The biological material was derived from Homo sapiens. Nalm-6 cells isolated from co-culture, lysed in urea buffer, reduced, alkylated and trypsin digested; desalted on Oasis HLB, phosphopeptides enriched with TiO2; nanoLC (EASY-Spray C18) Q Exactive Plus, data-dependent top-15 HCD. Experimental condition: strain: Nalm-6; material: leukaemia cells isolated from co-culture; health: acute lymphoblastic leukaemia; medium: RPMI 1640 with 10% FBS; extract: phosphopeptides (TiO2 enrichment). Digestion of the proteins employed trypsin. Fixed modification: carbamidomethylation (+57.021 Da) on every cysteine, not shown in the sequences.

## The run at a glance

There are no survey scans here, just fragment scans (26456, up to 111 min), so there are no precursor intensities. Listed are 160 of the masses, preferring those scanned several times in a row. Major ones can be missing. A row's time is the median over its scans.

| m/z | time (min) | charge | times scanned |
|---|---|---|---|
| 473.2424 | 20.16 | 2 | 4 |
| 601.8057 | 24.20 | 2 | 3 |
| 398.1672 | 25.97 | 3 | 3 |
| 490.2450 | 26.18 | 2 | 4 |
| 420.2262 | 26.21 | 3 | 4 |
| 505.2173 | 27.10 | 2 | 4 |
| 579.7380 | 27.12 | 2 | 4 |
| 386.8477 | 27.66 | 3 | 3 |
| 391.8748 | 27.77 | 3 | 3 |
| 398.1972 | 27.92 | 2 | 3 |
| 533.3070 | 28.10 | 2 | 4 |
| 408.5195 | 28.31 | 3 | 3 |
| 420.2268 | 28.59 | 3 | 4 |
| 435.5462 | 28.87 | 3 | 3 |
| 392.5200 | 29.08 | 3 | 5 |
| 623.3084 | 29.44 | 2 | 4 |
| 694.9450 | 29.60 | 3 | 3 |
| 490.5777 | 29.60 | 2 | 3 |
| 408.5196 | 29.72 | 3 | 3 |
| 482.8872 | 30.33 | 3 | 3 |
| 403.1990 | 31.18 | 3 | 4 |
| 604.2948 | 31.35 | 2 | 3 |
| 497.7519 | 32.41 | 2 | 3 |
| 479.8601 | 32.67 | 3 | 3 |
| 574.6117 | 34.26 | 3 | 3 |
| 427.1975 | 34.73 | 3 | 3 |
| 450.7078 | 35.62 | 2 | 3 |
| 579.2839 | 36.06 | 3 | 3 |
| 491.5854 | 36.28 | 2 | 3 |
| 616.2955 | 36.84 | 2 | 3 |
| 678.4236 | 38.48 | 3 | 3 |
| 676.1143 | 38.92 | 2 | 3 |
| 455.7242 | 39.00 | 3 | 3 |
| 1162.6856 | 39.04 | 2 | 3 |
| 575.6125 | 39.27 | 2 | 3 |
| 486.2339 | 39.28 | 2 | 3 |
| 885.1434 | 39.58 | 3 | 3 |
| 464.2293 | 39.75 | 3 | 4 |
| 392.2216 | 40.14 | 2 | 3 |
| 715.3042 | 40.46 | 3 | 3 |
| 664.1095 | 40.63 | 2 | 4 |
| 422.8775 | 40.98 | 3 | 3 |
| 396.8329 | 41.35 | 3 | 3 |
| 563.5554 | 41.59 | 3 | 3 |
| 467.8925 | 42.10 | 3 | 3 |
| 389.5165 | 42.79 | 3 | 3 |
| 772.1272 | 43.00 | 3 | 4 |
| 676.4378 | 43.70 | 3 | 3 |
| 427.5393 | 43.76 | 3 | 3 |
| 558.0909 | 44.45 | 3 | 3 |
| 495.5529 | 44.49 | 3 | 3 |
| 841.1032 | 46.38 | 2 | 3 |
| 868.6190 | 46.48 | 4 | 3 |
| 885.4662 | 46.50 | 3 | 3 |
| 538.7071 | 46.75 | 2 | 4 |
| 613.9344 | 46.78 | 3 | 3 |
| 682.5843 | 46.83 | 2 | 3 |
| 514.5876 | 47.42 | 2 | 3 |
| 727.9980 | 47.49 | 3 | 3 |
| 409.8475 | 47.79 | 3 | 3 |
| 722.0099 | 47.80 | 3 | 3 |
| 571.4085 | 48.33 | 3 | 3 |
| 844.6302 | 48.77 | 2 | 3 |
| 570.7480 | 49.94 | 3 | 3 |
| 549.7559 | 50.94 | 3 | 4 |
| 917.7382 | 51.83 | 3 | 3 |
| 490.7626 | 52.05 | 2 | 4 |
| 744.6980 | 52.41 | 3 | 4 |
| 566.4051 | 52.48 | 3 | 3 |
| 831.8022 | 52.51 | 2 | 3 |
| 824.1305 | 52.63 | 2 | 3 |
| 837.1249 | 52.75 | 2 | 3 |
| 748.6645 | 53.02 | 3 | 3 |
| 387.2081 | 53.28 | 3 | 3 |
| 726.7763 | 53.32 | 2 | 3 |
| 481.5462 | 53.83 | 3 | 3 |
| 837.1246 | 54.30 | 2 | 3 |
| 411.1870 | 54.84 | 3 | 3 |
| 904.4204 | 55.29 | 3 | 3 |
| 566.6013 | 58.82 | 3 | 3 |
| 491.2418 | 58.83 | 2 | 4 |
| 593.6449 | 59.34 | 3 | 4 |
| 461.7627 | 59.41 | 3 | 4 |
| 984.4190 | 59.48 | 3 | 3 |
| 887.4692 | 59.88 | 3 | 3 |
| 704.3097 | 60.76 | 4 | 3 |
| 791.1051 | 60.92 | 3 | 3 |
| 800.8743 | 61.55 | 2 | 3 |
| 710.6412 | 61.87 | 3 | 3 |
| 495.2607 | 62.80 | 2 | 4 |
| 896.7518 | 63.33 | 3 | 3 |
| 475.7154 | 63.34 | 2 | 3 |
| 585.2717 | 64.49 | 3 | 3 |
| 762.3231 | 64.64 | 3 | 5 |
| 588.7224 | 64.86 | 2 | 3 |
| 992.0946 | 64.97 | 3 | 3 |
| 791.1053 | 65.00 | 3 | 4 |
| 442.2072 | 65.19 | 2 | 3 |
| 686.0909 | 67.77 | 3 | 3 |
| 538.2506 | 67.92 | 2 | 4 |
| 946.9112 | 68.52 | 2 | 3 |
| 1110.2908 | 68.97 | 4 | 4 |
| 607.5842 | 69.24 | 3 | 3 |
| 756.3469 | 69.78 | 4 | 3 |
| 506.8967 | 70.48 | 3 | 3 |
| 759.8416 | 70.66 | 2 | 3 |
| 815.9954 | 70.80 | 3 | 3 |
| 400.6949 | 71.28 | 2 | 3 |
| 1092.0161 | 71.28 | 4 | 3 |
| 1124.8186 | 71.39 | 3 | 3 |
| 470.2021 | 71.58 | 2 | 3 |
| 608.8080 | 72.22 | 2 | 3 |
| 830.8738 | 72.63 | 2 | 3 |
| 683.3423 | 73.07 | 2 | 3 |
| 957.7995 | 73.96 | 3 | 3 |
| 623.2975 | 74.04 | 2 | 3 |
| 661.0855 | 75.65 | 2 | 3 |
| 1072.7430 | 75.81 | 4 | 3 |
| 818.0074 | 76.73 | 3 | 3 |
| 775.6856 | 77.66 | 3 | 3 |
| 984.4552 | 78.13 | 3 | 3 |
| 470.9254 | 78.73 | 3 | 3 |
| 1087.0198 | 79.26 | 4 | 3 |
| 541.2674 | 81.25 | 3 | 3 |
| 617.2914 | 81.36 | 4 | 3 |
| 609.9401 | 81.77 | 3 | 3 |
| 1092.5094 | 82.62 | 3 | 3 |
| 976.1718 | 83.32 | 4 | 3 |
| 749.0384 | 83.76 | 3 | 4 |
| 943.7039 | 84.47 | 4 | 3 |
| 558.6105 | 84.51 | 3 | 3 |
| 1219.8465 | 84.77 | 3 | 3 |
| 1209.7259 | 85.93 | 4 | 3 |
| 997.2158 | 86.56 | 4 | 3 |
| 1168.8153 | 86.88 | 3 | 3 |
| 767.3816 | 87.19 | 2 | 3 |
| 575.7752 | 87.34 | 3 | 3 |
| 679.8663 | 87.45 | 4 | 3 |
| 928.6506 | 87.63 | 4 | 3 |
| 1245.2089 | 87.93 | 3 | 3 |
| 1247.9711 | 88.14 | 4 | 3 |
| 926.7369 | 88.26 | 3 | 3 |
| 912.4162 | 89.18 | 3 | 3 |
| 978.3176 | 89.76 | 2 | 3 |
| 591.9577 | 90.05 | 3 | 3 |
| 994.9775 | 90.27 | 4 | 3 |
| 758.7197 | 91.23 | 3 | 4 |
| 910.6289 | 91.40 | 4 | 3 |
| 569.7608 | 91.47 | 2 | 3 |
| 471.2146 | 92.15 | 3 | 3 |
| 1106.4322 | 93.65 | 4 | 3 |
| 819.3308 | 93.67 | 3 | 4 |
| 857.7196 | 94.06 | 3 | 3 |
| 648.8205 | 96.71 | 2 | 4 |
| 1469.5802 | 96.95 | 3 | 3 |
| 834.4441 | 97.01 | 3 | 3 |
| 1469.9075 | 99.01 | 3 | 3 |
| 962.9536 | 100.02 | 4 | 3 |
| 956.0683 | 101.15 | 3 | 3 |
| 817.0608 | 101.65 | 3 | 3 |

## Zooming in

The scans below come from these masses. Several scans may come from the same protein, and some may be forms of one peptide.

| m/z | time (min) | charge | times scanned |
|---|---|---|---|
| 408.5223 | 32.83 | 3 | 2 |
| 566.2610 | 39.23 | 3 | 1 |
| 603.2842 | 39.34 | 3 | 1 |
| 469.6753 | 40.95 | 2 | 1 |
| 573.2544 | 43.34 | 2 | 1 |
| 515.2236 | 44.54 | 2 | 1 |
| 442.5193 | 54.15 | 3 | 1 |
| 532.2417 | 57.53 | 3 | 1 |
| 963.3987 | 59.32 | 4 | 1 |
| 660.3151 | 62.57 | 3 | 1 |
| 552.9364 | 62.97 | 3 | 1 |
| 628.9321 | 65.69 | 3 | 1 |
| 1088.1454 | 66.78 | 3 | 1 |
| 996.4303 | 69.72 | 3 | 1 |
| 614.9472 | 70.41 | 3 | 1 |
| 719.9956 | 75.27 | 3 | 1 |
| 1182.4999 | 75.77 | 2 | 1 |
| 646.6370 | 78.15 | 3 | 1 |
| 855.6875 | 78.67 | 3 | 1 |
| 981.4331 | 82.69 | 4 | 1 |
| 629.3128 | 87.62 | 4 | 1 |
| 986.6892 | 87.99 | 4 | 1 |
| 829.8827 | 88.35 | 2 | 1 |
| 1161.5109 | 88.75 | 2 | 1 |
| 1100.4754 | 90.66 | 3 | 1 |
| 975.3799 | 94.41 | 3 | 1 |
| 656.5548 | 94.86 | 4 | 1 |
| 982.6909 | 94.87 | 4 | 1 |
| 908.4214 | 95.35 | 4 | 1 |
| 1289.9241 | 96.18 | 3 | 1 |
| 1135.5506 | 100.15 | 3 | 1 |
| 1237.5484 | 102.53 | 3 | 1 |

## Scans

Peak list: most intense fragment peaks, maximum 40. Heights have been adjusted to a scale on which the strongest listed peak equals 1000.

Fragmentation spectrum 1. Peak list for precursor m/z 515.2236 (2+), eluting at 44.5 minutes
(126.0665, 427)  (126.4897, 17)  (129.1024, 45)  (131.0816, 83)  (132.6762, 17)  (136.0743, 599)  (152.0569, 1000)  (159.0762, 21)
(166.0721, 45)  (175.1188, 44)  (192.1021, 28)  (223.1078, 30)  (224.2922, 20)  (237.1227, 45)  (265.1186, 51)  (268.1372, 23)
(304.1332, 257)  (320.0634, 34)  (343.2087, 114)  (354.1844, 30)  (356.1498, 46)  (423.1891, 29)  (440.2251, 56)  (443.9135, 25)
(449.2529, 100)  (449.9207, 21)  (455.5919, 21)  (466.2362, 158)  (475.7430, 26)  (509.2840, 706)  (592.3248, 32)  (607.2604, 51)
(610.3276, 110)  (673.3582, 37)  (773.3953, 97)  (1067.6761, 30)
Peaks accounted for: 175.1188 y1, 343.2087 y3, 607.2604 y5, 304.1332 y5(2+), 159.0762 b2, 423.1891 b4, 509.2840 y5-98, 610.3276 y6-98, 773.3953 y7-98, 131.0816 a2, 466.2362 precursor-98(2+), 237.1227 internal YT-28, 265.1186 internal YT, 136.0743 imm(Y)
Match: ASYTPS(ph)PAR [0.99]
From: Splicing factor ESS-2 homolog (ESS2, Q96DF8)

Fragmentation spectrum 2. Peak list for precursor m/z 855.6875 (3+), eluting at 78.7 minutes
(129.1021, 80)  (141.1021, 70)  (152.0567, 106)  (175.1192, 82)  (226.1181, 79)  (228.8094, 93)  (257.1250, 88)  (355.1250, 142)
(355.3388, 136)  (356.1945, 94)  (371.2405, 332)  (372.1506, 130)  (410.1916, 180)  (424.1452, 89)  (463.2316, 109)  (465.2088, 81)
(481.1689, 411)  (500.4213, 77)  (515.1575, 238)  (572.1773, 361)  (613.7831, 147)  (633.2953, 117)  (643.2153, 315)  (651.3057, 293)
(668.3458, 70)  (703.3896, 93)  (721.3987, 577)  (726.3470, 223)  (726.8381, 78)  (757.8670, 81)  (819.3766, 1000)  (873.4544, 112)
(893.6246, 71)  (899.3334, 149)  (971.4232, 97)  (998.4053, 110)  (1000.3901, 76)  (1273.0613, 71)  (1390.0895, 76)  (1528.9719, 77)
Peaks accounted for: 175.1192 y1, 371.2405 y3, 819.3766 y7, 410.1916 y7(2+), 1000.3901 y8, 355.1250 b3, 515.1575 b4, 572.1773 b5, 643.2153 b6, 899.3334 b8, 998.4053 b9, 721.3987 y7-98, 226.1181 internal PAG, 257.1250 internal QQ, 356.1945 internal QQV
Match: (pyro)-QENCGAQQVPAGPGTST(ph)PPSS(ph)PVR [0.70] / (pyro)-QENCGAQQVPAGPGTST(ph)PPS(ph)SPVR [0.10] / (pyro)-QENCGAQQVPAGPGT(ph)STPPSS(ph)PVR [0.05]
From: tRNA-dihydrouridine(47) synthase [NAD(P)(+)]-like (DUS3L, Q96G46)

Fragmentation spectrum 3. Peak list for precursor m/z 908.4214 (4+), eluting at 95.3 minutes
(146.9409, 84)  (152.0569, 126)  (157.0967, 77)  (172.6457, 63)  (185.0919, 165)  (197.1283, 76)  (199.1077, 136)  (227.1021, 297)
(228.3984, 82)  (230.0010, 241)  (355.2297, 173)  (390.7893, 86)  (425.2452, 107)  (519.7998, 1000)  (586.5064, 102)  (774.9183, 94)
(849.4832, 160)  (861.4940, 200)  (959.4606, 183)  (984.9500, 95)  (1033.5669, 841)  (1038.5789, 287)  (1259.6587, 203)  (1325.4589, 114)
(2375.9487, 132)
Peaks accounted for: 849.4832 y7, 425.2452 y7(2+), 1033.5669 y9, 1259.6587 y11, 861.4940 b8-98
Match: SRIPS(ph)PLQPEMQGTPDDEPSEPEPSPSTLIYR [0.50] / S(ph)RIPSPLQPEMQGTPDDEPSEPEPSPSTLIYR [0.10]
From: Protein lin-37 homolog (LIN37, Q96GY3), if the peptide is right

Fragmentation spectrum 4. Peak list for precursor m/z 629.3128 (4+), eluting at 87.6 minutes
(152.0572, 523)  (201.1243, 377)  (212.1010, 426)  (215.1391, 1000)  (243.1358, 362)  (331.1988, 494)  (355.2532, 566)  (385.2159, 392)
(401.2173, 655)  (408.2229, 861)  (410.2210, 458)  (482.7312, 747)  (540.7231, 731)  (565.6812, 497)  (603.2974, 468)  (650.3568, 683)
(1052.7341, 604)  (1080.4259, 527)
Peaks accounted for: 331.1988 y3, 1080.4259 y10, 540.7231 y10(2+), 243.1358 b2, 650.3568 b7, 215.1391 a2, 408.2229 internal PPAAA
Match: ELPPAAAIGATSLVAAPHSSSSS(ph)PSK isolated at M+1 [0.10] / ELPPAAAIGATSLVAAPHSS(ph)SSSPSK isolated at M+1 [0.10] / ELPPAAAIGATSLVAAPHSSS(ph)SSPSK isolated at M+1 [0.10] / ELPPAAAIGATSLVAAPHS(ph)SSSSPSK isolated at M+1 [0.10]
From: GTPase-activating protein and VPS9 domain-containing protein 1 (GAPVD1, Q14C86), if the peptide is right

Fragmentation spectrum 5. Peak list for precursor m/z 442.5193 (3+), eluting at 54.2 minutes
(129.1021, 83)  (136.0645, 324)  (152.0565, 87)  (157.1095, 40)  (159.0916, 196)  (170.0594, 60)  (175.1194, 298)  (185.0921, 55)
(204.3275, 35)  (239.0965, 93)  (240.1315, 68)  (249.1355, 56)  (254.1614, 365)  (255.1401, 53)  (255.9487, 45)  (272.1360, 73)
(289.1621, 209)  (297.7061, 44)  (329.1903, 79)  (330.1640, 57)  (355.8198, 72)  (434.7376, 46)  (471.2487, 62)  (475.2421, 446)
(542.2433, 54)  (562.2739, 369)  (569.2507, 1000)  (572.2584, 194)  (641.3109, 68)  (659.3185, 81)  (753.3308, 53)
Peaks accounted for: 175.1194 y1, 289.1621 y2, 475.2421 y3, 562.2739 y4, 330.1640 y5(2+), 254.1614 b2, 157.1095 y1-18, 272.1360 y2-17, 641.3109 y5-18, 569.2507 b5-98, 753.3308 b7-98, 185.0921 internal PS, 159.0916 imm(W)
Match: RPMS(ph)DPSWNR [0.99]
From: GTPase-activating protein and VPS9 domain-containing protein 1 (GAPVD1, Q14C86)

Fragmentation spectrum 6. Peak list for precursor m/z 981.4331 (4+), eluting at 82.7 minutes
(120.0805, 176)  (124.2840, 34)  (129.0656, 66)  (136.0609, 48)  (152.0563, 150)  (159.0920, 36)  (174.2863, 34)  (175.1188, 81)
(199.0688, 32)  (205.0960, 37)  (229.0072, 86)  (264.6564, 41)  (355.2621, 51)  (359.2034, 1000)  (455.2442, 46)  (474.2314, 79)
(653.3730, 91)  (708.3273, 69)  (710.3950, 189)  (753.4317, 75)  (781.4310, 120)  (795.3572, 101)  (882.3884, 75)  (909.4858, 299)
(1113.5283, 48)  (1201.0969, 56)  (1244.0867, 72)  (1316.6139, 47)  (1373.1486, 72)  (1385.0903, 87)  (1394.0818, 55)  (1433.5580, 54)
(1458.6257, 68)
Peaks accounted for: 175.1188 y1, 359.2034 y3, 474.2314 y4, 708.3273 y6, 795.3572 y7, 882.3884 y8, 1433.5580 y28(2+), 653.3730 b7, 710.3950 b8, 781.4310 b9, 909.4858 b10, 455.2442 b10(2+), 1373.1486 b29(2+), 1113.5283 b24-17(2+), 753.4317 a9, 129.0656 internal AG, 205.0960 internal FG, 120.0805 imm(F), 159.0920 imm(W)
Match: GRPASLAGAQFGGSGLEDRPSSGSWGSGDQS(ph)SSSFDPSR isolated at M+1 [0.20] / GRPASLAGAQFGGSGLEDRPSSGSWGS(ph)GDQSSSSFDPSR isolated at M+1 [0.15] / GRPASLAGAQFGGSGLEDRPSSGS(ph)WGSGDQSSSSFDPSR isolated at M+1 [0.15] / GRPASLAGAQFGGS(ph)GLEDRPSSGSWGSGDQSSSSFDPSR isolated at M+1 [0.10]
From: Isoform E47 of Transcription factor E2-alpha (TCF3, P15923-2) (or a close relative), if the peptide is right

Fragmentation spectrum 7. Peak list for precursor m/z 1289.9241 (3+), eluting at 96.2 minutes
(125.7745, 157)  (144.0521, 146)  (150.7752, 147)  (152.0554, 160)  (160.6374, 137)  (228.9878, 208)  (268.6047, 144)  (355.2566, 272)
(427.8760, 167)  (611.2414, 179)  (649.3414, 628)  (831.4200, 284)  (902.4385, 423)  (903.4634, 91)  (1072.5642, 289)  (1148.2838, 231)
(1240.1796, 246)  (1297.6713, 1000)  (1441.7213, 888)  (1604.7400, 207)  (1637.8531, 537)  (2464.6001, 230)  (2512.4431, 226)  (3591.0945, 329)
Peaks accounted for: 831.4200 y7, 902.4385 y8, 1072.5642 y10, 1297.6713 y12, 649.3414 y12(2+), 1441.7213 y14, 1637.8531 y16, 1604.7400 b15
Match: ALASIYSPDHSSNNFSSS(ph)PSTPVGSPQGLAGTSQWPR [0.30] / ALASIYSPDHSSNNFSSSPST(ph)PVGSPQGLAGTSQWPR [0.05] / ALASIYSPDHSSNNFSS(ph)SPSTPVGSPQGLAGTSQWPR [0.05] / ALASIYS(ph)PDHSSNNFSSSPSTPVGSPQGLAGTSQWPR [0.05]
From: Isoform E47 of Transcription factor E2-alpha (TCF3, P15923-2) (or a close relative), if the peptide is right

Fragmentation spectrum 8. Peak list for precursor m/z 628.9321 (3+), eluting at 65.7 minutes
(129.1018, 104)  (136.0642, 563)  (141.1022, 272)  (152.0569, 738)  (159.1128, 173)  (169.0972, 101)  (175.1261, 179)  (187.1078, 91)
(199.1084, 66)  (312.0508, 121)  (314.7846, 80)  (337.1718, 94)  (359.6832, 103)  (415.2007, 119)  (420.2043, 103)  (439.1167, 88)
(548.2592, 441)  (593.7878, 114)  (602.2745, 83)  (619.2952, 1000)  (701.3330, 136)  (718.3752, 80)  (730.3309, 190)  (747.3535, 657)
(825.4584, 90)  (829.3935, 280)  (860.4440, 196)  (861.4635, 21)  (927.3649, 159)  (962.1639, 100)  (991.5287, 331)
Peaks accounted for: 420.2043 y3, 548.2592 y4, 619.2952 y5, 747.3535 y6, 860.4440 y7, 187.1078 b2, 602.2745 y5-17, 730.3309 y6-17, 169.0972 b2-18, 927.3649 b8-98, 159.1128 a2
Match: SVS(ph)RGS(ph)YQLQAQMNR [0.25] / S(ph)VSRGS(ph)YQLQAQMNR [0.15] / SVSRGS(ph)Y(ph)QLQAQMNR [0.15] / S(ph)VS(ph)RGSYQLQAQMNR [0.15]
From: WD repeat-containing protein 13 (WDR13, Q9H1Z4), if the peptide is right

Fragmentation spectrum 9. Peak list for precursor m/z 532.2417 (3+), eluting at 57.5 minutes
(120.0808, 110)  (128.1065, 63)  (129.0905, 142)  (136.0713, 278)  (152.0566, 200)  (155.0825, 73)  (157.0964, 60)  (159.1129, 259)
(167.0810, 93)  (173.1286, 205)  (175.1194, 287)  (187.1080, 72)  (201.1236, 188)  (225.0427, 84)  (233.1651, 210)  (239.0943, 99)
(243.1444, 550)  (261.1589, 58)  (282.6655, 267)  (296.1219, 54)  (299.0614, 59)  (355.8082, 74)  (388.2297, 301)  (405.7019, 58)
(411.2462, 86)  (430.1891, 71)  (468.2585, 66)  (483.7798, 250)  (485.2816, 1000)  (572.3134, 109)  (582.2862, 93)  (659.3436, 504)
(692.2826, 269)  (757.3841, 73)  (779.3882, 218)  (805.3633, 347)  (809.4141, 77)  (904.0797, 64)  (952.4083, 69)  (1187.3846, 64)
Peaks accounted for: 175.1194 y1, 388.2297 y4, 485.2816 y5, 243.1444 y5(2+), 572.3134 y6, 659.3436 y7, 201.1236 b2, 430.1891 b4, 468.2585 y5-17, 173.1286 a2, 155.0825 internal PG, 157.0964 internal GV
Match: VTNDIS(ph)PESSPGVGR [0.99]
From: Pericentriolar material 1 protein (PCM1, Q15154)

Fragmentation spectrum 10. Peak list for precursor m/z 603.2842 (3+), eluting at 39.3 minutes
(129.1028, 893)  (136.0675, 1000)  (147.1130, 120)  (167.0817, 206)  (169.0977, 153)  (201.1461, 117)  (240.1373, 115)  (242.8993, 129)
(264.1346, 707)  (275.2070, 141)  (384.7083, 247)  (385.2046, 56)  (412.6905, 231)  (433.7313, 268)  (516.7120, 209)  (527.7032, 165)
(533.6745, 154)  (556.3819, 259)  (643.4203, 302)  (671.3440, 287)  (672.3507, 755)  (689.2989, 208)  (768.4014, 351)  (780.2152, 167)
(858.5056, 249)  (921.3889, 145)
Peaks accounted for: 147.1130 y1, 275.2070 y2, 556.3819 y5, 643.4203 y6, 858.5056 y8, 240.1373 b2, 129.1028 y1-18, 689.2989 b7-98
Match: (pyro)-QKS(ph)DHGAYSQSPAIKK [0.65] / (pyro)-QKSDHGAY(ph)SQSPAIKK [0.15]
From: DDB1- and CUL4-associated factor 1 (DCAF1, Q9Y4B6)

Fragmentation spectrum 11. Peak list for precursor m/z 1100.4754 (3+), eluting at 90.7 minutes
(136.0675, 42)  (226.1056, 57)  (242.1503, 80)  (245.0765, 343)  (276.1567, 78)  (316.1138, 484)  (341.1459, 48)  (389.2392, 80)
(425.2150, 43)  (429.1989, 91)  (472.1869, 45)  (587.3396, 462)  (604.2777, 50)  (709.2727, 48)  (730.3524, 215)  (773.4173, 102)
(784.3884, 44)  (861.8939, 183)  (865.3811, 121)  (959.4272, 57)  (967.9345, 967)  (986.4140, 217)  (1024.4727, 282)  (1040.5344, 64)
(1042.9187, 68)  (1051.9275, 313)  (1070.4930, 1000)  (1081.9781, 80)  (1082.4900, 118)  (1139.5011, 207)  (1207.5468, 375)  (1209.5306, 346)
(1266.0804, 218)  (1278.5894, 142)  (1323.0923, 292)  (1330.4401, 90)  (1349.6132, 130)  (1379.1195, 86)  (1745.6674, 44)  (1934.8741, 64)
Peaks accounted for: 425.2150 y3, 730.3524 y6, 1070.4930 y9, 1207.5468 y10, 604.2777 y10(2+), 1278.5894 y11, 1349.6132 y12, 861.8939 y16(2+), 1934.8741 y18, 967.9345 y18(2+), 1024.4727 y19(2+), 1081.9781 y20(2+), 1139.5011 y21(2+), 245.0765 b2, 316.1138 b3, 429.1989 b4, 784.3884 b7, 959.4272 y18-17(2+), 1209.5306 y23-98(2+), 1266.0804 y24-98(2+), 1323.0923 y25-98(2+), 242.1503 internal LQ, 341.1459 internal PQD
Match: DEALQNIS(ph)ADDLPDSASQAAHPQDSAFSYR [0.99]
From: GTPase-activating protein and VPS9 domain-containing protein 1 (GAPVD1, Q14C86)

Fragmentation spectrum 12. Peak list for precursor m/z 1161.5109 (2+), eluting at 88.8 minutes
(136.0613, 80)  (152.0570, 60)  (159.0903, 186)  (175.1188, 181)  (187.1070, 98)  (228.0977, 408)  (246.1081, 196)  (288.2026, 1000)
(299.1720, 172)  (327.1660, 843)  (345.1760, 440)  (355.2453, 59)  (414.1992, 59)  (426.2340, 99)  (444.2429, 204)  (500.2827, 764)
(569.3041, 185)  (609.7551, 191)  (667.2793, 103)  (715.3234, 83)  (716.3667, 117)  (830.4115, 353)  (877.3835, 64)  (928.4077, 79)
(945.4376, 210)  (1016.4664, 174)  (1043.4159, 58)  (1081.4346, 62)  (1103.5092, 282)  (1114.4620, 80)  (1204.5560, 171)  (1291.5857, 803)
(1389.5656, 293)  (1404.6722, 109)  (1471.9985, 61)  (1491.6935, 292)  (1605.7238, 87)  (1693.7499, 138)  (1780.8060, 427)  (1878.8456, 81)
Peaks accounted for: 175.1188 y1, 288.2026 y2, 500.2827 y4, 667.2793 y5, 1043.4159 y8, 1114.4620 y9, 1389.5656 y12, 246.1081 b3, 345.1760 b4, 444.2429 b5, 569.3041 y5-98, 716.3667 y6-98, 830.4115 y7-98, 945.4376 y8-98, 1204.5560 y11-98, 1291.5857 y12-98, 1404.6722 y13-98, 1491.6935 y14-98, 1693.7499 y16-98, 1780.8060 y17-98, 228.0977 b3-18, 327.1660 b4-18, 426.2340 b5-18, 715.3234 b8-18, 187.1070 internal SV
Match: SASVVSSDSISTSADNFS(ph)PDLR [0.99]
From: Phosphatidylinositol-3,5-bisphosphate 3-phosphatase MTMR2 (MTMR2, Q13614)

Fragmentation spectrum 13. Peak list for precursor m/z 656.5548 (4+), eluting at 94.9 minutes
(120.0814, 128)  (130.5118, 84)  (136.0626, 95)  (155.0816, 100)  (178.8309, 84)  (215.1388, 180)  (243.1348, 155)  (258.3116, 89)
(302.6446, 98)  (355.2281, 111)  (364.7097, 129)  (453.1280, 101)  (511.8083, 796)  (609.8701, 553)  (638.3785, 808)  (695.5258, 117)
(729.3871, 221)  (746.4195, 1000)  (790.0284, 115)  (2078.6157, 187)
Peaks accounted for: 511.8083 y9(2+), 609.8701 y11(2+), 638.3785 y12(2+), 746.4195 y14(2+), 155.0816 internal GP, 215.1388 internal TI
Match: TS(ph)PCQS(ph)PTISEGPVPSLPIRPSR [0.45]
From: Synaptojanin-1 (SYNJ1, O43426), if the peptide is right

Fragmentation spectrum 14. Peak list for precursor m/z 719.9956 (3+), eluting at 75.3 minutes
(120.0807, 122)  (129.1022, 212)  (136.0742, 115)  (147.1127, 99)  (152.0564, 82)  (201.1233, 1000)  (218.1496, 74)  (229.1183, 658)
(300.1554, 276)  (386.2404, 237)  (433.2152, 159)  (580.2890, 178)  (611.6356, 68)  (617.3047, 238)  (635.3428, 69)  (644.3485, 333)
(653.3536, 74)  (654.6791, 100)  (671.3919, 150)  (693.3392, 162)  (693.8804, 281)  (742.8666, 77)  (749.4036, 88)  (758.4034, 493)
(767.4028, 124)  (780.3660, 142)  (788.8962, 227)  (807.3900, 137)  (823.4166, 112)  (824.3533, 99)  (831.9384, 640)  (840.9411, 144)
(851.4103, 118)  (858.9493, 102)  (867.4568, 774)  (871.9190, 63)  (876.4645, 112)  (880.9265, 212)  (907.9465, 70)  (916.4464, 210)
Peaks accounted for: 147.1127 y1, 218.1496 y2, 386.2404 y4, 229.1183 b2, 300.1554 b3, 129.1022 y1-18, 580.2890 y11-98(2+), 693.3392 y13-98(2+), 742.8666 y14-98(2+), 807.3900 y15-98(2+), 880.9265 y16-98(2+), 916.4464 y17-98(2+), 201.1233 a2, 120.0807 imm(F)
Match: DLAFEVPERGS(ph)RPAS(ph)PAAK [0.99]
From: KAT8 regulatory NSL complex subunit 3 (KANSL3, Q9P2N6)

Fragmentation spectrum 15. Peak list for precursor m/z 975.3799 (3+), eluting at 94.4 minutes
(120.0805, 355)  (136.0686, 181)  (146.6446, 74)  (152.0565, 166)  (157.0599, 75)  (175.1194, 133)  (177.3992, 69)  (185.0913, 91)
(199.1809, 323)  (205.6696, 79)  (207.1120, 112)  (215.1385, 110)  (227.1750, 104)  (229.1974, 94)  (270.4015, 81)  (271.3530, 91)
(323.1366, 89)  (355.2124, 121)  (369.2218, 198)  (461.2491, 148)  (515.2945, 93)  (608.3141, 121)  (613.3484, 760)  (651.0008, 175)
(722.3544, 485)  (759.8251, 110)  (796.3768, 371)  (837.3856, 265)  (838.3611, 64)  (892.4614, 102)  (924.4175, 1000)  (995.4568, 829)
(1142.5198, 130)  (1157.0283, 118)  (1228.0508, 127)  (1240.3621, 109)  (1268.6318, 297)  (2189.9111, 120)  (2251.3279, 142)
Peaks accounted for: 175.1194 y1, 461.2491 y4, 608.3141 y5, 722.3544 y6, 837.3856 y7, 924.4175 y8, 995.4568 y9, 1142.5198 y10, 227.1750 b2, 199.1809 a2, 120.0805 imm(F)
Match: LIS(ph)METSSSSDDSCDSFASDNFANTR [0.20] / LISMETSSSSDDSCDS(ph)FASDNFANTR [0.10] / LISMETS(ph)SSSDDSCDSFASDNFANTR [0.10] / LISMETSSSSDDS(ph)CDSFASDNFANTR [0.10]
From: Cell division cycle-associated protein 7 (CDCA7, Q9BWT1), if the peptide is right

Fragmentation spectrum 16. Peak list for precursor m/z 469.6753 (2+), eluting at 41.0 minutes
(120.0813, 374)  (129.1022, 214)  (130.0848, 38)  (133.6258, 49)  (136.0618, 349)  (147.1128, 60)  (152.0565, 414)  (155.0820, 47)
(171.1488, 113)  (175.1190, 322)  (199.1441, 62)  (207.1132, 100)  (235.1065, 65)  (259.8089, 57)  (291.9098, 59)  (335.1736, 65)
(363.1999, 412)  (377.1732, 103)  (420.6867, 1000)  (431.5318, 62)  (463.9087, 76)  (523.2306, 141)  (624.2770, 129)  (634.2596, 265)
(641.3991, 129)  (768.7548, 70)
Peaks accounted for: 175.1190 y1, 363.1999 y3, 523.2306 y4, 624.2770 y5, 377.1732 y6-18(2+), 420.6867 precursor-98(2+), 120.0813 imm(F)
Match: S(ph)FTCSTR [0.95]
From: Sentrin-specific protease 1 (SENP1, Q9P0U3)

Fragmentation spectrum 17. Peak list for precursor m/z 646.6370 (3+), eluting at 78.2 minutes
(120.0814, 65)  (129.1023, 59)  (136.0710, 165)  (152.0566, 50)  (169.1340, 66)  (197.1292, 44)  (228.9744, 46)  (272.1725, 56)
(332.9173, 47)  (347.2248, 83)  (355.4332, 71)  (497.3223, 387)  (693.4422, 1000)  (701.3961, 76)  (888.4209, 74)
Peaks accounted for: 272.1725 y2, 497.3223 y4, 693.4422 y6, 347.2248 y6(2+), 169.1340 internal PV-28, 197.1292 internal PV
Match: S(ph)CSMNQLSSGIPVPKPR [0.20] / SCSMNQLS(ph)SGIPVPKPR [0.15] / SCS(ph)MNQLSSGIPVPKPR [0.15] / SCSMNQLSS(ph)GIPVPKPR [0.10]
From: Stromal interaction molecule 2 (STIM2, Q9P246), if the peptide is right

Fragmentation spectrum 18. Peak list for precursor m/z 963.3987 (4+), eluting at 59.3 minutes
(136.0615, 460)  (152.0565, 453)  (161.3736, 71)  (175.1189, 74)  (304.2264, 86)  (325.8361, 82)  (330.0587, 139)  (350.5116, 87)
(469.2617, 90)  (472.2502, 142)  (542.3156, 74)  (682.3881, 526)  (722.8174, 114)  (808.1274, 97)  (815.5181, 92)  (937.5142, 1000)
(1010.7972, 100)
Peaks accounted for: 175.1189 y1, 472.2502 y4, 682.3881 y6, 937.5142 y9, 469.2617 y9(2+)
Match: GDNPNS(ph)HPEPAPSCEREPSGDENCAEPSAPLPAER [0.30] / GDNPNSHPEPAPS(ph)CEREPSGDENCAEPSAPLPAER [0.15] / GDNPNSHPEPAPSCEREPS(ph)GDENCAEPSAPLPAER [0.15]
From: Chromodomain-helicase-DNA-binding protein 6 (CHD6, Q8TD26), if the peptide is right

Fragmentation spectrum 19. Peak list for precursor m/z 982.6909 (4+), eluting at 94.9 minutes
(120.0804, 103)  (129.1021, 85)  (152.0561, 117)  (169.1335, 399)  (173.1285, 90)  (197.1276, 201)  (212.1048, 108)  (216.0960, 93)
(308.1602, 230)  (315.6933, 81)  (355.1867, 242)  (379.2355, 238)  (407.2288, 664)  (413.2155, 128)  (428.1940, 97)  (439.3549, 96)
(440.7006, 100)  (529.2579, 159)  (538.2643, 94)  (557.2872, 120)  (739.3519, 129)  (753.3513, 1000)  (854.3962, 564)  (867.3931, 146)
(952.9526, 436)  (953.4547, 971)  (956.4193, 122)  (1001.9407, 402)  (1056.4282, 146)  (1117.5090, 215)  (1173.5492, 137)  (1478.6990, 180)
Peaks accounted for: 413.2155 y3, 753.3513 y6, 854.3962 y7, 953.4547 y8, 739.3519 y13(2+), 1001.9407 y18(2+), 308.1602 b3, 407.2288 b4, 538.2643 b5, 129.1021 y1-18, 952.9526 y18-98(2+), 1117.5090 y22-98(2+), 379.2355 a4, 169.1335 internal VP-28, 197.1276 internal VP, 212.1048 internal PGG, 216.0960 internal SQ, 120.0804 imm(F)
Match: (pyro)-QVPVMQGTGMQGASIQGGSQPGGFS(ph)PGQNQVTPQDHEK [0.90]
From: Cleavage stimulation factor subunit 2 (CSTF2, P33240)

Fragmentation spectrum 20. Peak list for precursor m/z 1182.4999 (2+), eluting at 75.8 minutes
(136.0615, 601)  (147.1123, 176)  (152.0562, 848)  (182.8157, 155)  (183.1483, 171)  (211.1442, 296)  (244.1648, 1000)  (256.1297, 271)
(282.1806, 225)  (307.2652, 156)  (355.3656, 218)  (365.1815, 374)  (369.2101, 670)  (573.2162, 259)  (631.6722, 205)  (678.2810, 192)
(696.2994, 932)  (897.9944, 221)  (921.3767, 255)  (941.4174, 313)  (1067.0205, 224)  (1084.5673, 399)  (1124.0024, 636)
Peaks accounted for: 147.1123 y1, 244.1648 y2, 696.2994 y6, 211.1442 b2, 282.1806 b3, 369.2101 b4, 941.4174 b10, 678.2810 y6-18, 183.1483 a2, 256.1297 internal PAS, 573.2162 internal PSGSED
Match: LPASPSGSEDLSSVSSS(ph)PTSS(ph)PK [0.25] / LPASPSGSEDLSS(ph)VSSSPTSS(ph)PK [0.15] / LPASPSGSEDLSSVS(ph)SSPTSS(ph)PK [0.10] / LPASPSGSEDLS(ph)SVSSSPTSS(ph)PK [0.10]
From: KAT8 regulatory NSL complex subunit 3 (KANSL3, Q9P2N6), if the peptide is right

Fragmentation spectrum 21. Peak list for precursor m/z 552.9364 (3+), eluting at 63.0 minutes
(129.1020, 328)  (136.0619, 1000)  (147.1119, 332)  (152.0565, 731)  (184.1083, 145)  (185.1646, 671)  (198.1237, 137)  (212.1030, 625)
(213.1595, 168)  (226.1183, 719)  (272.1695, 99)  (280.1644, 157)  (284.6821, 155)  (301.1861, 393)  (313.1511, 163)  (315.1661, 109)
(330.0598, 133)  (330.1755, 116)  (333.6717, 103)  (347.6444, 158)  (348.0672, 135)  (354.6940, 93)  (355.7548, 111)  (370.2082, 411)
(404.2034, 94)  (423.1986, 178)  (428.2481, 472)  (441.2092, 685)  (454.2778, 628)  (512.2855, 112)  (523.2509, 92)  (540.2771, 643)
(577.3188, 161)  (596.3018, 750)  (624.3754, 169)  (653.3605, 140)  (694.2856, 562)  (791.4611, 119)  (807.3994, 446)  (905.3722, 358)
Peaks accounted for: 147.1119 y1, 301.1861 y3, 694.2856 y6, 347.6444 y6(2+), 905.3722 y8, 213.1595 b2, 653.3605 b6, 129.1020 y1-18, 370.2082 y4-98, 596.3018 y6-98, 807.3994 y8-98, 404.2034 y8-98(2+), 185.1646 a2, 313.1511 internal PQS, 315.1661 internal SQV, 441.2092 internal PQSQ, 540.2771 internal PQSQV
Match: IVPQSQVPNPES(ph)PGK [0.99]
From: YEATS domain-containing protein 2 (YEATS2, Q9ULM3)

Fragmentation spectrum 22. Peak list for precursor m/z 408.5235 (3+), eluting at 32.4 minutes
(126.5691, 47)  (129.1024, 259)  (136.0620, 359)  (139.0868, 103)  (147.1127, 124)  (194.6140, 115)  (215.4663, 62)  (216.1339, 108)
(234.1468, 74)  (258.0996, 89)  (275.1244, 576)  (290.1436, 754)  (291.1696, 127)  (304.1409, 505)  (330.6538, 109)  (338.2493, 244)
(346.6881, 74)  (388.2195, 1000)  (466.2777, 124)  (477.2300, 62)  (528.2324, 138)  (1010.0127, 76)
Peaks accounted for: 147.1127 y1, 234.1468 y2, 291.1696 y3, 388.2195 y4, 194.6140 y4(2+), 275.1244 b2, 129.1024 y1-18, 216.1339 y2-18, 528.2324 b5-98
Match: HHPSS(ph)PLPGSK [0.75] / HHPS(ph)SPLPGSK [0.25]
From: KAT8 regulatory NSL complex subunit 3 (KANSL3, Q9P2N6)

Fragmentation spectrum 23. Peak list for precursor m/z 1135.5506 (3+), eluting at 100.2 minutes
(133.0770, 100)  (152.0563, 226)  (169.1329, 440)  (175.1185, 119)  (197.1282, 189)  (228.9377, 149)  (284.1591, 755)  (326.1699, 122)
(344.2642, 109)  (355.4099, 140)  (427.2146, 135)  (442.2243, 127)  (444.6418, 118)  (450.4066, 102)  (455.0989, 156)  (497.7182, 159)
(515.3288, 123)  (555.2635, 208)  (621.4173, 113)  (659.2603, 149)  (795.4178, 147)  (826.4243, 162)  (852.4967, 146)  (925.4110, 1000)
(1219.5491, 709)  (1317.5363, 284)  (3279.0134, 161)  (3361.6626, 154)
Peaks accounted for: 175.1185 y1, 555.2635 y4, 925.4110 y8, 1317.5363 y11, 659.2603 y11(2+), 852.4967 b9, 497.7182 y9-98(2+), 1219.5491 y11-98, 169.1329 internal PV-28, 197.1282 internal PV, 284.1591 internal PVS, 326.1699 internal PVE
Match: SALPVSPSISSAPVPVEIENLPQS(ph)PGTDQHDR [0.60]
From: Band 4.1-like protein 5 (EPB41L5, Q9HCM4), if the peptide is right

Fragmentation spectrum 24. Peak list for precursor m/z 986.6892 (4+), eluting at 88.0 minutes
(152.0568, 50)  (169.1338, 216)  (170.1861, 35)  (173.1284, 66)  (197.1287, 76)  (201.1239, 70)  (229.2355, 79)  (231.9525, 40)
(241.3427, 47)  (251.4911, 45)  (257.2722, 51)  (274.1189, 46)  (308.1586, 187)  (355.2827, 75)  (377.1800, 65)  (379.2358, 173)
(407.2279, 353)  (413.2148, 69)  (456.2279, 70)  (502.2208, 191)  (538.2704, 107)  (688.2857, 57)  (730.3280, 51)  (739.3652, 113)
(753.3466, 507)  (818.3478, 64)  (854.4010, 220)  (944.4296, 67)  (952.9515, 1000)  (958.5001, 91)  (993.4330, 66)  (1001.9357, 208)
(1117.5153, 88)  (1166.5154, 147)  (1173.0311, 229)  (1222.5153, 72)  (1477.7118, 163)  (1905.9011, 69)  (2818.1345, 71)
Against scan 19, the neutral mass is about 15.99 Da heavier. Shared peaks include scan 19's b3, b4, b5, y3, y6, y7, y13(2+) and y18(2+).
Peaks accounted for: 413.2148 y3, 753.3466 y6, 377.1800 y6(2+), 854.4010 y7, 1477.7118 y13, 739.3652 y13(2+), 1001.9357 y18(2+), 1166.5154 y22(2+), 308.1586 b3, 407.2279 b4, 538.2704 b5, 952.9515 y18-98(2+), 993.4330 y18-17(2+), 1117.5153 y22-98(2+), 379.2358 a4, 169.1338 internal VP-28, 173.1284 internal SI-28, 197.1287 internal VP, 201.1239 internal SI, 456.2279 internal PVMQ
Match: (pyro)-QVPVMQGTGM(ox)QGASIQGGSQPGGFS(ph)PGQNQVTPQDHEK [0.55]
From: Cleavage stimulation factor subunit 2 (CSTF2, P33240), if the peptide is right

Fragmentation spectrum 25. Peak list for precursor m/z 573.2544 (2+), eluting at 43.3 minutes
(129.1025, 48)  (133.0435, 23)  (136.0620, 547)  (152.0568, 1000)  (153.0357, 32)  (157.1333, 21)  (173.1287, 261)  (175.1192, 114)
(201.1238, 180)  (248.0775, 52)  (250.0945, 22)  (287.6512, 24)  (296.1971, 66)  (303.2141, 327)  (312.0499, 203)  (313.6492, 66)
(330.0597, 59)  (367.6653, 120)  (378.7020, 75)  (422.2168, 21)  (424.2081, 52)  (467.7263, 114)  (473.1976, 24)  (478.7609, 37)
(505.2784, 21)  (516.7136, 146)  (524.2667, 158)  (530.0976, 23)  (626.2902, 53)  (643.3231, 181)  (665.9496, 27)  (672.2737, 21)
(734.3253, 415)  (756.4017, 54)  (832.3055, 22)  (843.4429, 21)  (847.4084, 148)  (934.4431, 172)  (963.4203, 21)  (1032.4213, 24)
Peaks accounted for: 175.1192 y1, 303.2141 y2, 505.2784 y4, 672.2737 y5, 832.3055 y6, 473.1976 y7(2+), 1032.4213 y8, 516.7136 y8(2+), 201.1238 b2, 287.6512 y5-98(2+), 734.3253 y6-98, 367.6653 y6-98(2+), 847.4084 y7-98, 424.2081 y7-98(2+), 934.4431 y8-98, 467.7263 y8-98(2+), 296.1971 b3-18, 173.1287 a2, 524.2667 precursor-98(2+), 530.0976 internal CS(ph)SD, 133.0435 imm(C(cam))
Match: ISICS(ph)SDKR [0.90] / ISICSS(ph)DKR [0.05]
From: Histone deacetylase 1 (HDAC1, Q13547)

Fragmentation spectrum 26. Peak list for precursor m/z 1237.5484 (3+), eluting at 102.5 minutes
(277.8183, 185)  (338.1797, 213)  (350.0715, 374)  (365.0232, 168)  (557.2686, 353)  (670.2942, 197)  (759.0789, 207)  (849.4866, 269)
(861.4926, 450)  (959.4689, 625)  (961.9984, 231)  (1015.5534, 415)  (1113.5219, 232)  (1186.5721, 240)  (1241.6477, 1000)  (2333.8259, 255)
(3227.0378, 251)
Peaks accounted for: 338.1797 y2, 849.4866 y7, 1113.5219 y9, 557.2686 y9(2+), 959.4689 b8, 1015.5534 y9-98, 1241.6477 y11-98, 861.4926 b8-98
Match: SRIPS(ph)PLQPEMQGTPDDEPSEPEPS(ph)PSTLIYR [0.50] / S(ph)RIPSPLQPEMQGTPDDEPSEPEPS(ph)PSTLIYR [0.10]
From: Protein lin-37 homolog (LIN37, Q96GY3), if the peptide is right

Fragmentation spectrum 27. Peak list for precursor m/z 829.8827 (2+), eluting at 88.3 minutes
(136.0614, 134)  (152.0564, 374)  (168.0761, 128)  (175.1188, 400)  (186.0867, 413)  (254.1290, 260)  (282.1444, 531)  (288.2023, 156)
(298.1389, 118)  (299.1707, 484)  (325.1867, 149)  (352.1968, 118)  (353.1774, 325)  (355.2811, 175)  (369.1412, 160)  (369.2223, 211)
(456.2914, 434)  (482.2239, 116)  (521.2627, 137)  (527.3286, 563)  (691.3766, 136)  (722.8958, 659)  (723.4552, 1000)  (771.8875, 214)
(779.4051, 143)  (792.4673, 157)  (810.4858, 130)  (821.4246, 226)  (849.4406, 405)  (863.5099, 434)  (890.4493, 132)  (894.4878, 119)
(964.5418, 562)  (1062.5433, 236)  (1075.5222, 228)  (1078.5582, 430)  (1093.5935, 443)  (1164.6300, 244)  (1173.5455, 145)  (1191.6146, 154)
Peaks accounted for: 175.1188 y1, 288.2023 y2, 821.4246 y7, 186.0867 b2, 299.1707 b3, 456.2914 y4-98, 527.3286 y5-98, 723.4552 y7-98, 810.4858 y8-98, 890.4493 y8-18, 168.0761 b2-18, 282.1444 b3-17, 352.1968 b4-18, 353.1774 b4-17, 482.2239 b5-17
Match: QGLAET(ph)ASPVAVS(ph)LR [0.65] / QGLAETAS(ph)PVAVS(ph)LR [0.30]
From: Pericentriolar material 1 protein (PCM1, Q15154)

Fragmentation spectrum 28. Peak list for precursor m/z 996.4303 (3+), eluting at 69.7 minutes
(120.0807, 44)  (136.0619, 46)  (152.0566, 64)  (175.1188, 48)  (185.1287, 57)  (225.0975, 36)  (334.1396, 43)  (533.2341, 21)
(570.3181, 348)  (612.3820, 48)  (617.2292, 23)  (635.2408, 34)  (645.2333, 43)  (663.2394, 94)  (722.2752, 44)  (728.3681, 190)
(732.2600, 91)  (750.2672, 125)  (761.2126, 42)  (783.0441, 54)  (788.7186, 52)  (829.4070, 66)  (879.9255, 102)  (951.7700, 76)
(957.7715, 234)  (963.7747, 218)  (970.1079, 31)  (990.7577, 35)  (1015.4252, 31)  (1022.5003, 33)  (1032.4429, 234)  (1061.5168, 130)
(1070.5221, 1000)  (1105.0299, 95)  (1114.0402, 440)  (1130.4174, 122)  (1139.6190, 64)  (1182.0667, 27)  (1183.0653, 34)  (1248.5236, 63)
Peaks accounted for: 175.1188 y1, 612.3820 y5, 1139.6190 y10, 570.3181 y10(2+), 728.3681 y13(2+), 879.9255 y16(2+), 1070.5221 y20(2+), 1114.0402 y21(2+), 761.2126 b6, 1061.5168 y20-18(2+), 1105.0299 y21-18(2+), 663.2394 b6-98, 750.2672 b7-98, 963.7747 precursor-98(3+), 990.7577 precursor-17(3+), 225.0975 internal HS
Match: (pyro)-QS(ph)SEEHSPNGLTSDNSDGQGERPLNLR [0.45] / (pyro)-QSS(ph)EEHSPNGLTSDNSDGQGERPLNLR [0.45]
From: NGFI-A-binding protein 1 (NAB1, Q13506)

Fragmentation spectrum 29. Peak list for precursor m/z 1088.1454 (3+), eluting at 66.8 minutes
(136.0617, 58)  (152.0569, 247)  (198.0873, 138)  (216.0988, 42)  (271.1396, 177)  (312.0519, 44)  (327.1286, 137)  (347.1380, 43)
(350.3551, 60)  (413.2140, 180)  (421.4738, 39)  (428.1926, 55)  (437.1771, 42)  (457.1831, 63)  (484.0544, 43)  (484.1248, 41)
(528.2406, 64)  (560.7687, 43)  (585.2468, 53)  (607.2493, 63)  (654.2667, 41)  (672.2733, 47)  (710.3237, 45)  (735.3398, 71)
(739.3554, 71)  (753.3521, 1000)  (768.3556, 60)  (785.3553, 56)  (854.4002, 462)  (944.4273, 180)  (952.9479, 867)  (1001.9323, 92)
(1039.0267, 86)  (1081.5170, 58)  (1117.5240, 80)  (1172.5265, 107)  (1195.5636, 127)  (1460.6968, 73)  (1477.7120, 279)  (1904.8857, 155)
Against scan 19, the neutral mass is about 665.32 Da lighter. Shared peaks include that scan's y3, y6, y7, y13(2+) and y18(2+).
Peaks accounted for: 413.2140 y3, 528.2406 y4, 753.3521 y6, 854.4002 y7, 1081.5170 y9, 1195.5636 y10, 1477.7120 y13, 739.3554 y13(2+), 1001.9323 y18(2+), 216.0988 b3, 347.1380 b4, 735.3398 y6-18, 1904.8857 y18-98, 952.9479 y18-98(2+), 1117.5240 y22-98(2+), 198.0873 b3-18, 457.1831 b5-18, 585.2468 b7-18, 672.2733 b8-18, 785.3553 b9-18, 607.2493 internal PQDHE
Match: GTGMQGASIQGGSQPGGFS(ph)PGQNQVTPQDHEK [0.90]
From: Cleavage stimulation factor subunit 2 (CSTF2, P33240)

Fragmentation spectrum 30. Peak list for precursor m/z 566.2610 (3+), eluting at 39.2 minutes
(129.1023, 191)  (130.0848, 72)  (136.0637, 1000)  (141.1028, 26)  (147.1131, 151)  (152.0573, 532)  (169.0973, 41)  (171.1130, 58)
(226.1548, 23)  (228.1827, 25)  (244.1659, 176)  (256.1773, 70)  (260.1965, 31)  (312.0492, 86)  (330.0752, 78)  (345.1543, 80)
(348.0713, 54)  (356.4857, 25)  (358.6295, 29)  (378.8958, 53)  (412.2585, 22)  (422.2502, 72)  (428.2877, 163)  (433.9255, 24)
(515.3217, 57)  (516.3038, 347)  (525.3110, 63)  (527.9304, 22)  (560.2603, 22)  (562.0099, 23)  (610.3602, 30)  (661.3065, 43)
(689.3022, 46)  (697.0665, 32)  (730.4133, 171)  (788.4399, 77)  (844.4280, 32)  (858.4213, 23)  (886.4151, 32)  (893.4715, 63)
Peaks accounted for: 147.1131 y1, 260.1965 y2, 428.2877 y4, 515.3217 y5, 730.4133 y7, 893.4715 y8, 129.1023 y1-18, 130.0848 y1-17, 358.6295 b6-17(2+), 560.2603 precursor-18(3+)
Match: QKS(ph)DHGAYSQSPAIK [0.80] / QKSDHGAY(ph)SQSPAIK [0.05]
From: DDB1- and CUL4-associated factor 1 (DCAF1, Q9Y4B6)

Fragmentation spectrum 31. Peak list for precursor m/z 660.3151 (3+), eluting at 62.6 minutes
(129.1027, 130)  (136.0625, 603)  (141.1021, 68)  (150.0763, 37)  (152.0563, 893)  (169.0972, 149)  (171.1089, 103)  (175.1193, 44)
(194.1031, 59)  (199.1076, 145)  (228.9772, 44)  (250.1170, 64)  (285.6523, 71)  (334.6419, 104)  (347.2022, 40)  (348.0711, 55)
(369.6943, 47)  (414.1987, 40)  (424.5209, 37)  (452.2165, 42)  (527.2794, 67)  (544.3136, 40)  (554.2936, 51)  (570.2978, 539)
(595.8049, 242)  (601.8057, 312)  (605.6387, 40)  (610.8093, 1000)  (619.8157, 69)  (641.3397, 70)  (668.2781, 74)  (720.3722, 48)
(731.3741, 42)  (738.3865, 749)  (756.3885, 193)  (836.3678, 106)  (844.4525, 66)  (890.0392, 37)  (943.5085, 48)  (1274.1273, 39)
Peaks accounted for: 175.1193 y1, 347.2022 y3, 668.2781 y6, 334.6419 y6(2+), 836.3678 y8, 199.1076 b2, 414.1987 b5, 527.2794 b6, 756.3885 b8, 570.2978 y6-98, 285.6523 y6-98(2+), 641.3397 y7-98, 369.6943 y8-98(2+), 738.3865 b8-18, 554.2936 internal PASGLQ
Match: TPASGLQTPTSTPAPGS(ph)ATR isolated at M+1 [0.85]
From: Splicing factor ESS-2 homolog (ESS2, Q96DF8)

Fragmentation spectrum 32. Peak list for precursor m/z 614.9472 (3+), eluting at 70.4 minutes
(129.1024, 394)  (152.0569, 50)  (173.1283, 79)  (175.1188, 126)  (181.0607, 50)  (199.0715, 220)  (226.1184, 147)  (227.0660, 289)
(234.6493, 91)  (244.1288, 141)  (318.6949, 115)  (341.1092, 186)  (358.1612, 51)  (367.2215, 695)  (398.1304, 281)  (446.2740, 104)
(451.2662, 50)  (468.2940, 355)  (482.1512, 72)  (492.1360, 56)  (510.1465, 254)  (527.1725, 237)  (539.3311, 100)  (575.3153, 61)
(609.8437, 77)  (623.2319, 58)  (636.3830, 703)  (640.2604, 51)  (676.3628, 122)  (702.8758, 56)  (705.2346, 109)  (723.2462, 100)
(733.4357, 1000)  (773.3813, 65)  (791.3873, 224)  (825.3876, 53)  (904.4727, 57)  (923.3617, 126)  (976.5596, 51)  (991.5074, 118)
Peaks accounted for: 175.1188 y1, 468.2940 y4, 234.6493 y4(2+), 539.3311 y5, 636.3830 y6, 318.6949 y6(2+), 733.4357 y7, 367.2215 y7(2+), 976.5596 y9, 609.8437 y11(2+), 702.8758 y13(2+), 451.2662 y4-17, 227.0660 b2-98, 341.1092 b3-98, 398.1304 b4-98, 527.1725 b5-98, 640.2604 b6-98, 244.1288 internal DK, 358.1612 internal LED
Match: (ac)-S(ph)DNGELEDKPPAPPVR [0.99]
From: Serine/threonine-protein kinase PAK 2 (PAK2, Q13177)

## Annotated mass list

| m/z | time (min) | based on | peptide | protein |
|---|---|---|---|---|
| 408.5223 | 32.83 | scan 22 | HHPSS(ph)PLPGSK (site uncertain) | KANSL3 |
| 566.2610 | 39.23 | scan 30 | QKS(ph)DHGAYSQSPAIK (site uncertain) | DCAF1 |
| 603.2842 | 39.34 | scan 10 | (pyro)-QKS(ph)DHGAYSQSPAIKK (site uncertain) | DCAF1 |
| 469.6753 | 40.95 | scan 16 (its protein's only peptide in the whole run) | S(ph)FTCSTR | SENP1 (rests on one peptide) |
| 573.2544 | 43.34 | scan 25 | ISICS(ph)SDKR (site uncertain) | HDAC1 |
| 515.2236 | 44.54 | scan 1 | ASYTPS(ph)PAR | ESS2 |
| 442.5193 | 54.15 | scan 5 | RPMS(ph)DPSWNR | GAPVD1 |
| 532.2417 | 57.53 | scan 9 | VTNDIS(ph)PESSPGVGR | PCM1 |
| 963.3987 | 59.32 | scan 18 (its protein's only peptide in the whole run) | GDNPNS(ph)HPEPAPSCEREPSGDENCAEPSAPLPAER (only a guess) | CHD6, if the peptide is right (rests on one peptide) |
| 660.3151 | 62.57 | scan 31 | TPASGLQTPTSTPAPGS(ph)ATR isolated at M+1 | ESS2 |
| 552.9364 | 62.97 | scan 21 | IVPQSQVPNPES(ph)PGK | YEATS2 |
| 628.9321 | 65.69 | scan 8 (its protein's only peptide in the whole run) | SVS(ph)RGS(ph)YQLQAQMNR (only a guess) | WDR13, if the peptide is right (rests on one peptide) |
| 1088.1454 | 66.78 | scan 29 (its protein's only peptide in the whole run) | GTGMQGASIQGGSQPGGFS(ph)PGQNQVTPQDHEK | CSTF2 (rests on one peptide) |
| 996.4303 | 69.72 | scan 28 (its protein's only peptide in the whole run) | (pyro)-QS(ph)SEEHSPNGLTSDNSDGQGERPLNLR (site uncertain) | NAB1 (rests on one peptide) |
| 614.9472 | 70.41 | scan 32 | (ac)-S(ph)DNGELEDKPPAPPVR | PAK2 |
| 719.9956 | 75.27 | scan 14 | DLAFEVPERGS(ph)RPAS(ph)PAAK | KANSL3 |
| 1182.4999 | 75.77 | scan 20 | LPASPSGSEDLSSVSSS(ph)PTSS(ph)PK (only a guess) | KANSL3, if the peptide is right |
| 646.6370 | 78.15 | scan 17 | S(ph)CSMNQLSSGIPVPKPR (only a guess) | STIM2, if the peptide is right |
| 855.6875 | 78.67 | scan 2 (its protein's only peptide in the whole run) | (pyro)-QENCGAQQVPAGPGTST(ph)PPSS(ph)PVR (site uncertain) | DUS3L (rests on one peptide) |
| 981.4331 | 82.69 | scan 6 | GRPASLAGAQFGGSGLEDRPSSGSWGSGDQS(ph)SSSFDPSR isolated at M+1 (only a guess) | TCF3 (or a close relative), if the peptide is right |
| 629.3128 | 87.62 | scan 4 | ELPPAAAIGATSLVAAPHSSSSS(ph)PSK isolated at M+1 (only a guess) | GAPVD1, if the peptide is right |
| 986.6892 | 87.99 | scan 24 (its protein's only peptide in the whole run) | (pyro)-QVPVMQGTGM(ox)QGASIQGGSQPGGFS(ph)PGQNQVTPQDHEK (uncertain) | CSTF2, if the peptide is right (rests on one peptide) |
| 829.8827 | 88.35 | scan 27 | QGLAET(ph)ASPVAVS(ph)LR (site uncertain) | PCM1 |
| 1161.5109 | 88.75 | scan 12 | SASVVSSDSISTSADNFS(ph)PDLR | MTMR2 |
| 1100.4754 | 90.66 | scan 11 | DEALQNIS(ph)ADDLPDSASQAAHPQDSAFSYR | GAPVD1 |
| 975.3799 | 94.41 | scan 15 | LIS(ph)METSSSSDDSCDSFASDNFANTR (only a guess) | CDCA7, if the peptide is right |
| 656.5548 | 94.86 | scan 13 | TS(ph)PCQS(ph)PTISEGPVPSLPIRPSR (only a guess) | SYNJ1, if the peptide is right |
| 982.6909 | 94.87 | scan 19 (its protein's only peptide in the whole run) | (pyro)-QVPVMQGTGMQGASIQGGSQPGGFS(ph)PGQNQVTPQDHEK | CSTF2 (rests on one peptide) |
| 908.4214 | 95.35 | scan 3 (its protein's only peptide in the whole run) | SRIPS(ph)PLQPEMQGTPDDEPSEPEPSPSTLIYR (only a guess) | LIN37, if the peptide is right (rests on one peptide) |
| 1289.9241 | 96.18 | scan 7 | ALASIYSPDHSSNNFSSS(ph)PSTPVGSPQGLAGTSQWPR (only a guess) | TCF3 (or a close relative), if the peptide is right |
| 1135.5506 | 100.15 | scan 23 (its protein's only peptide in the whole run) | SALPVSPSISSAPVPVEIENLPQS(ph)PGTDQHDR (uncertain) | EPB41L5, if the peptide is right (rests on one peptide) |
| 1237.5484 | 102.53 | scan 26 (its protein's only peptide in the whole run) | SRIPS(ph)PLQPEMQGTPDDEPSEPEPS(ph)PSTLIYR (only a guess) | LIN37, if the peptide is right (rests on one peptide) |

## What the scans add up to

- Scans 1 and 31: 2 peptides of Splicing factor ESS-2 homolog (ESS2, Q96DF8). These scans cover residues 416-424 and 430-449 of its 476 residues.
- Scans 5 and 11: 2 peptides of GTPase-activating protein and VPS9 domain-containing protein 1 (GAPVD1, Q14C86). These scans cover residues 911-920 and 1089-1118 of its 1478 residues. Scan 4 may belong here too.
- Scans 9 and 27: 2 peptides of Pericentriolar material 1 protein (PCM1, Q15154). These scans cover residues 60-74 and 854-868 of its 2024 residues.
- Scans 10 and 30: 2 peptides of DDB1- and CUL4-associated factor 1 (DCAF1, Q9Y4B6). These scans cover residues 977-992 of its 1507 residues.
- Scans 14 and 22: 2 peptides of KAT8 regulatory NSL complex subunit 3 (KANSL3, Q9P2N6). These scans cover residues 501-519 and 629-639 of its 904 residues. Scan 20 may belong here too.
- Scans 19 and 29: 2 peptides of Cleavage stimulation factor subunit 2 (CSTF2, P33240). These scans cover residues 500-537 of its 577 residues. Scan 24 may belong here too.